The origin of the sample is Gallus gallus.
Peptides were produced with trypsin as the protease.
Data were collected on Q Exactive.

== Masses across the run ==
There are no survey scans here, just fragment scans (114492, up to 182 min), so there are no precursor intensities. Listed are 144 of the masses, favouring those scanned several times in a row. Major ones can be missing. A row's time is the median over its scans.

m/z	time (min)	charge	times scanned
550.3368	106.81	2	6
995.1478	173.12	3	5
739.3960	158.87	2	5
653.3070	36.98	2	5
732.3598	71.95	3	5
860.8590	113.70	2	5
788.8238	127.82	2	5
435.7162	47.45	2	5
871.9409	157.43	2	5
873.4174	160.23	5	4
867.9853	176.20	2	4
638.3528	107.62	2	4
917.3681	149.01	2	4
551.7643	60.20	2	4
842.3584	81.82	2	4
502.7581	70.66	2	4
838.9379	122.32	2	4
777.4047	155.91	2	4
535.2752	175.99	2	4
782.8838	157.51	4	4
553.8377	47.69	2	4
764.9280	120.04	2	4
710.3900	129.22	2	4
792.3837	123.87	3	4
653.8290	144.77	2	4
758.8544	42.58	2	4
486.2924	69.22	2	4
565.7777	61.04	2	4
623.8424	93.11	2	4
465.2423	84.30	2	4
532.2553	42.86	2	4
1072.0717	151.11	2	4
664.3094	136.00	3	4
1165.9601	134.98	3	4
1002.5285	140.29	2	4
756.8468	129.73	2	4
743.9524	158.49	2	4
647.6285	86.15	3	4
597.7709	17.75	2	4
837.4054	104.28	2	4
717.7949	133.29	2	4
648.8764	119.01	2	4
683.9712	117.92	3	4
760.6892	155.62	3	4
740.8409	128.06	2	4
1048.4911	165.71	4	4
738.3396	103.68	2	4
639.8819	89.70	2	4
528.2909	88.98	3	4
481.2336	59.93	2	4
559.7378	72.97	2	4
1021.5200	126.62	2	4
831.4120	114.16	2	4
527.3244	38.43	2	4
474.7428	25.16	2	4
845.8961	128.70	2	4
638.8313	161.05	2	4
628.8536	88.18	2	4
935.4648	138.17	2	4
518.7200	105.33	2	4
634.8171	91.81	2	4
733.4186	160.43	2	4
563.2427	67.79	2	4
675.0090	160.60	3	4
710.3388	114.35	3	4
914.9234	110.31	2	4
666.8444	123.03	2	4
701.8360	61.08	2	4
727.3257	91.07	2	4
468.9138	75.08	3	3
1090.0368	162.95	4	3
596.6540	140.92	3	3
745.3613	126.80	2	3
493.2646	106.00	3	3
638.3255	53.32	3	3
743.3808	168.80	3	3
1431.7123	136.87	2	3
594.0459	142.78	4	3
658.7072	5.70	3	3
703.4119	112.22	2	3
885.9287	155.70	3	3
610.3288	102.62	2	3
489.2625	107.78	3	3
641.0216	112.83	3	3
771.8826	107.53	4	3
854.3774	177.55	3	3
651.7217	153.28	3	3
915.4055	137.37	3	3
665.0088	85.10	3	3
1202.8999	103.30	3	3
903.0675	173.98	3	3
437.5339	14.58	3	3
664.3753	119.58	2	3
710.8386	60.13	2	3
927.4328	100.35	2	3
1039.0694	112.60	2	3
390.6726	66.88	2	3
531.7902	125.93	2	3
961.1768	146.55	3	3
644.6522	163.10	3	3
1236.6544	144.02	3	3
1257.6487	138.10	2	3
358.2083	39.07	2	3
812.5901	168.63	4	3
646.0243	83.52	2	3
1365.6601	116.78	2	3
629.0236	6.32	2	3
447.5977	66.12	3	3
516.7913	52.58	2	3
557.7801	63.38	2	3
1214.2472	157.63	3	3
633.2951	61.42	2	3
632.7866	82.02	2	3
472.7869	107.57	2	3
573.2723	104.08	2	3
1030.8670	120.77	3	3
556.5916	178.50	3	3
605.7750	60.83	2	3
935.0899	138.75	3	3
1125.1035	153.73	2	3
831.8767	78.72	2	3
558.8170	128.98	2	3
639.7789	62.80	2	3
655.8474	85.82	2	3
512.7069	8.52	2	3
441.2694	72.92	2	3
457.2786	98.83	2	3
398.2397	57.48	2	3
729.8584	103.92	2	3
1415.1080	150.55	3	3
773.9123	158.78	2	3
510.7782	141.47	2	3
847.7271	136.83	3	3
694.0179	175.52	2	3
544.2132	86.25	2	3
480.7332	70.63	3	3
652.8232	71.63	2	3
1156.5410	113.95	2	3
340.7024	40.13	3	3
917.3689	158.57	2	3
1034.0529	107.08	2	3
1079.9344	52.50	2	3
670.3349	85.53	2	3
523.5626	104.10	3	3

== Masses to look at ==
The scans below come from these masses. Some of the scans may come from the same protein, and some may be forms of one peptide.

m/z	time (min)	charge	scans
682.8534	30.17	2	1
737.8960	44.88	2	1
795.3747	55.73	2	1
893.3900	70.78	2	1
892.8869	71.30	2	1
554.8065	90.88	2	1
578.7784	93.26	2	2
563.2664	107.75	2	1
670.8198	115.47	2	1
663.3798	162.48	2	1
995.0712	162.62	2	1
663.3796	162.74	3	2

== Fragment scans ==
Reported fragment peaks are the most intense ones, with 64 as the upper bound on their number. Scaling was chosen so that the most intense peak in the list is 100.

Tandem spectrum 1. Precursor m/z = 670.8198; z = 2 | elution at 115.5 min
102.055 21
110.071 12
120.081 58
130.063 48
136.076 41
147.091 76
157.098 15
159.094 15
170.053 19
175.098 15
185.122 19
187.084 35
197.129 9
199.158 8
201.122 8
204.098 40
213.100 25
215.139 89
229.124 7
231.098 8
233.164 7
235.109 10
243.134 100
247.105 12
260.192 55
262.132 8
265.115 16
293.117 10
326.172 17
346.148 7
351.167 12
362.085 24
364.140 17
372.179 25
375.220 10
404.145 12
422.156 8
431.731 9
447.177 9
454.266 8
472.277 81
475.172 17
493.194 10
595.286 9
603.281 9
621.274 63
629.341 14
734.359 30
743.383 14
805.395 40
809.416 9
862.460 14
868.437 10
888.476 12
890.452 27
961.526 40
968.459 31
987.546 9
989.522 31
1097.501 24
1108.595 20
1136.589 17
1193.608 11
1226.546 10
Candidate peptides:
1. IEEYAIC(mmts)PDLK via the M+1 peak: 0.99
What each peak is: b2 = 243.134, a2 = 215.139, y4 = 472.277, y5 = 621.274, immonium Y = 136.076, y7 = 805.395, y8 = 968.459, y6 = 734.359, b3 = 372.179, y9 = 1097.501, internal-C(mmts)PD = 362.085, immonium E = 102.055, internal-PDL = 326.172, internal-EEY-H2O = 404.145, y3 = 375.220, internal-EEYA = 493.194, y10 = 1226.546, internal-YA = 235.109, internal-EEY = 422.156, y4-H2O = 454.266

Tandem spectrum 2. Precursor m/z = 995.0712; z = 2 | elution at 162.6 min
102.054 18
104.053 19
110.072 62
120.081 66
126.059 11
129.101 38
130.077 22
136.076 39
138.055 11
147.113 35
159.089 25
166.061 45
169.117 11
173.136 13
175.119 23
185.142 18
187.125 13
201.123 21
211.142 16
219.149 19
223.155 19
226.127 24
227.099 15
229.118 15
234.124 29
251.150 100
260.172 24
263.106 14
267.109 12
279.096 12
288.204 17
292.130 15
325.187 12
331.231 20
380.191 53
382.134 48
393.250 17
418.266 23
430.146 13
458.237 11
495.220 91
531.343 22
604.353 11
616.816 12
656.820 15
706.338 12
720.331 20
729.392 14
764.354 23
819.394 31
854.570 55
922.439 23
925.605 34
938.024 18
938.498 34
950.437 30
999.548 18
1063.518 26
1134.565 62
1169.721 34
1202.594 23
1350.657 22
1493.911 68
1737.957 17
Candidate peptides:
1. IHEDPQVMLAPLISIALK via the M+1 peak: 0.98
What each peak is: b2 = 251.150, b4 = 495.220, y14 = 1493.911, immonium H = 110.072, b10 = 1134.565, y8 = 854.570, b3 = 380.191, internal-HED = 382.134, y1-H2O = 129.101, y1 = 147.113, y9 = 925.605, y11 = 1169.721, b7 = 819.394, b8 = 950.437, b9 = 1063.518, a8 = 922.439, y5 = 531.343, internal-IS = 201.123, b6 = 720.331, y3 = 331.231, immonium M = 104.053, a2 = 223.155, immonium E = 102.054, y17 2+ = 938.024, y16 = 1737.957, internal-PL = 211.142, b13 2+ = 729.392, internal-HE = 267.109, internal-PQV = 325.187

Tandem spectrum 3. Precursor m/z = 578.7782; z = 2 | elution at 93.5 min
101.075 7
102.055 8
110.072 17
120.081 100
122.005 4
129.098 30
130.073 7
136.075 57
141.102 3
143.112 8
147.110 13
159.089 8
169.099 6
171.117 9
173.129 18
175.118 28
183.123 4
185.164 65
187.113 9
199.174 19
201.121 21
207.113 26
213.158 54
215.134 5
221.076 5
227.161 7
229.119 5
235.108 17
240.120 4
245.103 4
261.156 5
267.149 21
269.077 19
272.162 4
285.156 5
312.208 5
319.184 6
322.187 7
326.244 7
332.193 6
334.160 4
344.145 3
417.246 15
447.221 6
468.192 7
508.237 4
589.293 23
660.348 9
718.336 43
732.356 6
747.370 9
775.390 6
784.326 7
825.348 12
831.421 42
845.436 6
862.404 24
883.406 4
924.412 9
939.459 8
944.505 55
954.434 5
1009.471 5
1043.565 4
Candidate peptides:
1. FFGNLMDANK: 0.99
What each peak is: immonium F = 120.081, y8 = 862.404, a2 = 267.149, y1 = 147.110, b7 = 825.348, y3 = 332.193, y4 = 447.221, internal-GNL = 285.156, y9 = 1009.471, y2 = 261.156, b3-H2O = 334.160

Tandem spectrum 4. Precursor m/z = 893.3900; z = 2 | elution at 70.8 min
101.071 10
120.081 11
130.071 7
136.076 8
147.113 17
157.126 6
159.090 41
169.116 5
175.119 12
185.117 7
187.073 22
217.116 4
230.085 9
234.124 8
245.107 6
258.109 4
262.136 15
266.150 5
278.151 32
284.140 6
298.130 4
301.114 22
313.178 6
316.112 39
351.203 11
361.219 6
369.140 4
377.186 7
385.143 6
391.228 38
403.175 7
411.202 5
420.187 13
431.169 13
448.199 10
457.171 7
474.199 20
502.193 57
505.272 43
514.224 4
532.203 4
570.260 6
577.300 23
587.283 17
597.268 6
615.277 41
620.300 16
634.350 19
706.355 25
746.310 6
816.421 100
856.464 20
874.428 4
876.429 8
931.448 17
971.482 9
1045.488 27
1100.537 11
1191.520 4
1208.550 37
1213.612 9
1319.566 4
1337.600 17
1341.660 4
Candidate peptides:
1. ADNFEYNDPVDGSVSR via the M+1 peak: 0.99
What each peak is: y8 = 816.421, y5 = 505.272, y11 = 1208.550, y10 = 1045.488, b2 = 187.073, b3 = 301.114, y12 = 1337.600, y9 = 931.448, y6 = 620.300, y1 = 175.119, immonium F = 120.081, immonium Y = 136.076, y3 = 361.219, y11-NH3 = 1191.520

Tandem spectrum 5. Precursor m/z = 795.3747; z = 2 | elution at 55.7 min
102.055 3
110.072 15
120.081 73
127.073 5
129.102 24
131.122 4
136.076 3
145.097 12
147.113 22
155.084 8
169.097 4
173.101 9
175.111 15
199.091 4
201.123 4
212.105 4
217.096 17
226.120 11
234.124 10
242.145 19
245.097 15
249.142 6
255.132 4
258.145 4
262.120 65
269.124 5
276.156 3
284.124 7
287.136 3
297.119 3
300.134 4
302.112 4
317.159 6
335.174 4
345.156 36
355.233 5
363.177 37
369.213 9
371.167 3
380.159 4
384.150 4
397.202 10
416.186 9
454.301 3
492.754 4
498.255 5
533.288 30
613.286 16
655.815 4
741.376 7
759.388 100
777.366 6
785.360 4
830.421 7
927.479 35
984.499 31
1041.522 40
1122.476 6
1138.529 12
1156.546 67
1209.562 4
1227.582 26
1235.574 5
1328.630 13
Candidate peptides:
1. FNTAN(deam)GGPAPEGITDK: 0.99
What each peak is: y7 = 759.388, immonium F = 120.081, y12 = 1156.546, b2 = 262.120, y11 = 1041.522, b3-H2O = 345.156, y9 = 927.479, y10 = 984.499, y5 = 533.288, y1-H2O = 129.102, y1 = 147.113, internal-PEGITD = 613.286, y12-H2O = 1138.529, internal-GPA = 226.120, a2 = 234.124, y7-H2O = 741.376, y8 = 830.421, internal-PEG = 284.124, internal-NTA-H2O = 269.124, internal-PEGIT = 498.255, internal-GGP = 212.105, internal-PA = 169.097, y14-H2O 2+ = 655.815, b13-H2O = 1209.562, a3 = 335.174, y10 2+ = 492.754, immonium E = 102.055, internal-NTA = 287.136

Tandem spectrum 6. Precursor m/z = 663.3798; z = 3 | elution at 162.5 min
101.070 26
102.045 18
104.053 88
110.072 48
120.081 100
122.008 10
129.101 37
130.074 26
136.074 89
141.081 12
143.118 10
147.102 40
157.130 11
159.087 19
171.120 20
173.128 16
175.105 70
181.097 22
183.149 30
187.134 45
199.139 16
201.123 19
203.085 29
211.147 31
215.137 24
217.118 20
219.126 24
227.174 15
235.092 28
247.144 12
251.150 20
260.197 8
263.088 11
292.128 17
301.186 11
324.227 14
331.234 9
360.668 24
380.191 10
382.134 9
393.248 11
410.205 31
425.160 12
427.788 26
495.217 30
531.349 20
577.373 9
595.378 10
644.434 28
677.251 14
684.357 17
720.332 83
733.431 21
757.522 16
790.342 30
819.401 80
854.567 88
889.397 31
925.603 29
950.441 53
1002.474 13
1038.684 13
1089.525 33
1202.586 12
Candidate peptides:
1. IHEDPQVMLAPLISIALK: 0.99
What each peak is: y8 = 854.567, immonium M = 104.053, b6 = 720.332, b7 = 819.401, b8 = 950.441, immonium H = 110.072, y1-H2O = 129.101, b7 2+ = 410.205, b4 = 495.217, y9 = 925.603, y6 = 644.434, y8 2+ = 427.788, immonium Q = 101.070, b6 2+ = 360.668, y5 = 531.349, b2 = 251.150, y7 = 757.522, internal-PLI = 324.227, y10 = 1038.684, internal-PLISIA = 595.378, b3 = 380.191, y3 = 331.234, internal-HED = 382.134, y2 = 260.197

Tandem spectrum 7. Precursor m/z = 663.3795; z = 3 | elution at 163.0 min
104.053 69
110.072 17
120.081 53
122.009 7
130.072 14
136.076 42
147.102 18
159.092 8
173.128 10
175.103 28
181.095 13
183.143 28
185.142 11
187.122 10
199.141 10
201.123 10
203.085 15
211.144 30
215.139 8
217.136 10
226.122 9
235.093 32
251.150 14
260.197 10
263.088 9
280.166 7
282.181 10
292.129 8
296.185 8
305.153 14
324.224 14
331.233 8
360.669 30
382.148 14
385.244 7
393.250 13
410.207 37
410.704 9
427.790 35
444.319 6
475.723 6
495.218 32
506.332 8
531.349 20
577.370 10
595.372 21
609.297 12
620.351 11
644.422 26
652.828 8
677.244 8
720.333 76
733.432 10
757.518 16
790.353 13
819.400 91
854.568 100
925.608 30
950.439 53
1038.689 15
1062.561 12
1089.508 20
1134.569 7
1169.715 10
Same precursor as scan 6. Shared peaks include that scan's y2, y3, y5, y7, y8, y8 2+, y9 and y10.
Candidate peptides:
1. IHEDPQVMLAPLISIALK: 0.99
What each peak is: y8 = 854.568, b7 = 819.400, b6 = 720.333, immonium M = 104.053, b8 = 950.439, b7 2+ = 410.207, y8 2+ = 427.790, b4 = 495.218, b6 2+ = 360.669, y9 = 925.608, internal-PL = 211.144, y5 = 531.349, immonium H = 110.072, y7 = 757.518, y10 = 1038.689, b2 = 251.150, y2 = 260.197, internal-LAP = 282.181, internal-IS-CO = 173.128, internal-IS = 201.123, y3 = 331.233, b10 = 1134.569, internal-ISIA = 385.244, y4 = 444.319, b8 2+ = 475.723

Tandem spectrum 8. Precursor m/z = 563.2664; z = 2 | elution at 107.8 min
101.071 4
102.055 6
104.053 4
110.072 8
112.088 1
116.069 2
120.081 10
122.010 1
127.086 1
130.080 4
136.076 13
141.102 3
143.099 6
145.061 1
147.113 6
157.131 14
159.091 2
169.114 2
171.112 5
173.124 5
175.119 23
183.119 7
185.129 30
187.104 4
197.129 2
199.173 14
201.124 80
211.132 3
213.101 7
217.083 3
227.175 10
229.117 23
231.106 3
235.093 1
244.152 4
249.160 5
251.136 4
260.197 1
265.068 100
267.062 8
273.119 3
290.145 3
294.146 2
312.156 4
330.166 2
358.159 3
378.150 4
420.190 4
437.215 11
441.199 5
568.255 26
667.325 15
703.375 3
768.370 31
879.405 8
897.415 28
Candidate peptides:
1. DLETVMFDR: 0.99
What each peak is: a2 = 201.124, y6 = 768.370, y7 = 897.415, y4 = 568.255, b2 = 229.117, y1 = 175.119, y5 = 667.325, y3 = 437.215, immonium F = 120.081, y7-H2O = 879.405, immonium E = 102.055, b4-H2O = 441.199, y3-NH3 = 420.190, immonium M = 104.053, b3 = 358.159, y2-NH3 = 273.119, y2 = 290.145, a3 = 330.166, immonium R-NH3 = 112.088

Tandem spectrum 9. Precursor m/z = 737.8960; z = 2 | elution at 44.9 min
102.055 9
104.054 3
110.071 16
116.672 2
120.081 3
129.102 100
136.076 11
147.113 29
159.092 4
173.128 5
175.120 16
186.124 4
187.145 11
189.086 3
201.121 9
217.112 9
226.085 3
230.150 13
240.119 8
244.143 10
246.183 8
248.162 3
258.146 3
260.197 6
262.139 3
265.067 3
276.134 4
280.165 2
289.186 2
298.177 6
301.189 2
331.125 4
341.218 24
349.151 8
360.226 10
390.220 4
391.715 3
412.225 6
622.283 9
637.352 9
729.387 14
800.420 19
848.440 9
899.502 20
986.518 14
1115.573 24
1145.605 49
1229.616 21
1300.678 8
Candidate peptides:
1. RVNTISEVSENVK: 0.90
What each peak is: y1-H2O = 129.102, y1 = 147.113, b10 = 1115.573, b11 = 1229.616, b8 = 899.502, b7 = 800.420, parent-NH3 2+ = 729.387, b9 = 986.518, y3 = 360.226, immonium E = 102.055, y12-H2O = 1300.678, y2 = 246.183, internal-SEN = 331.125, b7-H2O 2+ = 391.715

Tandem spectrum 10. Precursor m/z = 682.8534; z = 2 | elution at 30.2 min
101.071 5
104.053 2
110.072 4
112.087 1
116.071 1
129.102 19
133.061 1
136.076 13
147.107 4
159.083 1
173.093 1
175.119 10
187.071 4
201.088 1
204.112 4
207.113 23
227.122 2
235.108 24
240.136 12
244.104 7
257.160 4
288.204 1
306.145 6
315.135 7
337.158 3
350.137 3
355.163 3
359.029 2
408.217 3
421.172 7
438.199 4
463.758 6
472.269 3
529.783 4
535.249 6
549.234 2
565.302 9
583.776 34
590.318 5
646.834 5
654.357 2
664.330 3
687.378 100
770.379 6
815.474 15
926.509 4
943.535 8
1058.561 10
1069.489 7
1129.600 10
Candidate peptides:
1. AYADQKPGTSGLR via the M+1 peak: 0.99
What each peak is: y7 = 687.378, b2 = 235.108, a2 = 207.113, y8 = 815.474, immonium Y = 136.076, y10 = 1058.561, y1 = 175.119, y11 = 1129.600, y11 2+ = 565.302, y9 = 943.535, b4 = 421.172, b3 = 306.145, y9-NH3 2+ = 463.758, immonium Q = 101.071, y12 2+ = 646.834, y9-NH3 = 926.509, y10 2+ = 529.783, internal-AD = 187.071, internal-QK = 257.160, y9 2+ = 472.269, internal-YAD = 350.137, b5 = 549.234, immonium R-NH3 = 112.087, y2 = 288.204

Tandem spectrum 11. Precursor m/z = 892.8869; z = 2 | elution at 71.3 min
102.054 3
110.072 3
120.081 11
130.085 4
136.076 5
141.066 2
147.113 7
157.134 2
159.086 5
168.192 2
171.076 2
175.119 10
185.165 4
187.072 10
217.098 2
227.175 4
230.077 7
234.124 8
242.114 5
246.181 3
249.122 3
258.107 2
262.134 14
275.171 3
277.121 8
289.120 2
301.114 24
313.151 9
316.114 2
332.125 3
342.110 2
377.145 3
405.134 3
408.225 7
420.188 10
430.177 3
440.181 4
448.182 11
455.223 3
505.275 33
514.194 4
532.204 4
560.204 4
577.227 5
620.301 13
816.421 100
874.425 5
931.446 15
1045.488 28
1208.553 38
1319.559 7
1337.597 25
Candidate peptides:
1. ADNFEYNDPVDGSVSR: 0.99
What each peak is: y8 = 816.421, y11 = 1208.553, y5 = 505.275, y10 = 1045.488, y12 = 1337.597, b3 = 301.114, y9 = 931.446, y6 = 620.301, immonium F = 120.081, b4 = 448.182, y1 = 175.119, a4 = 420.188, b2 = 187.072, internal-FE = 277.121, internal-DN = 230.077, immonium Y = 136.076, b5 = 577.227, b5-NH3 = 560.204, internal-FEY = 440.181, internal-FE-CO = 249.122, internal-DNF = 377.145, immonium E = 102.054, b4-H2O = 430.177

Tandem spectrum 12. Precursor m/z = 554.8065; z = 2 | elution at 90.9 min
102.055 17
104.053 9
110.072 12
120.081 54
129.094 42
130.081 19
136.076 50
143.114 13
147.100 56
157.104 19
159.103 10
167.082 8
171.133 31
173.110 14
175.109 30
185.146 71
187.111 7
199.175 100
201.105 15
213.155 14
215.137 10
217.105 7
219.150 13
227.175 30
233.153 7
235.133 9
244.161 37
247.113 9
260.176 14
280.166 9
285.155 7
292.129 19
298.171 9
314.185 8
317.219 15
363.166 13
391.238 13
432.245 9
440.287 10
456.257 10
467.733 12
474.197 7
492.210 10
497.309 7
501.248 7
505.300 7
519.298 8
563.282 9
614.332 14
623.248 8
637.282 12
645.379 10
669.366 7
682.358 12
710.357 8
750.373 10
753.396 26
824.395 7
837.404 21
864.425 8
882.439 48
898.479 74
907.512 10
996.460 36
Candidate peptides:
1. ILEAYQMLK: 0.99
What each peak is: immonium Y = 136.076, y7 = 882.439, b2 = 227.175, y6 = 753.396, immonium E = 102.055, y3 = 391.238, y5 = 682.358, immonium M = 104.053, y7-H2O = 864.425, y4 = 519.298
Apparently also in the isolation window: IGDNFMDGLK, 2+, precursor 555.27. Ions: y3 = 317.219, y4 = 432.245, y5 = 563.282, y6 = 710.357, y7 = 824.395

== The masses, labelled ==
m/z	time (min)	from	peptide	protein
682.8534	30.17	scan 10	AYADQKPGTSGLR via the M+1 peak	Phosphoglucomutase-1 (Q2UZR2)
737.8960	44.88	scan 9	RVNTISEVSENVK	a variant or close relative of GGA1
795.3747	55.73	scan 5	FNTAN(deam)GGPAPEGITDK	Phosphoglucomutase-1 (Q2UZR2)
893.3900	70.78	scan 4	ADNFEYNDPVDGSVSR via the M+1 peak	Phosphoglucomutase-1 (Q2UZR2)
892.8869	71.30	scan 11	ADNFEYNDPVDGSVSR	Phosphoglucomutase-1 (Q2UZR2)
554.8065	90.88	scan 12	ILEAYQMLK	GGA1
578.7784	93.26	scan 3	FFGNLMDANK	Phosphoglucomutase-1 (Q2UZR2)
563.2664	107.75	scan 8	DLETVMFDR	Phosphoglucomutase-1 (Q2UZR2)
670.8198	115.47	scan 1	IEEYAIC(mmts)PDLK via the M+1 peak	Phosphoglucomutase-1 (Q2UZR2)
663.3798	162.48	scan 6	IHEDPQVMLAPLISIALK	Phosphoglucomutase-1 (Q2UZR2)
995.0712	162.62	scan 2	IHEDPQVMLAPLISIALK via the M+1 peak	Phosphoglucomutase-1 (Q2UZR2)
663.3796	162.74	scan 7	IHEDPQVMLAPLISIALK	Phosphoglucomutase-1 (Q2UZR2)

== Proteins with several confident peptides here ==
- Scans 1, 2, 3, 4, 5, 6, 7, 8, 10 and 11: 7 peptides of Phosphoglucomutase-1 (Q2UZR2). These scans cover residues 11-23, 131-146, 154-164, 361-370, 444-452, 471-486 and 528-545 of its 603 residues.
- Scans 9 and 12: 2 peptides of Golgi associated, gamma adaptin ear containing, ARF binding protein 1 (GGA1, A0A8V0YUE2) or of its close relatives.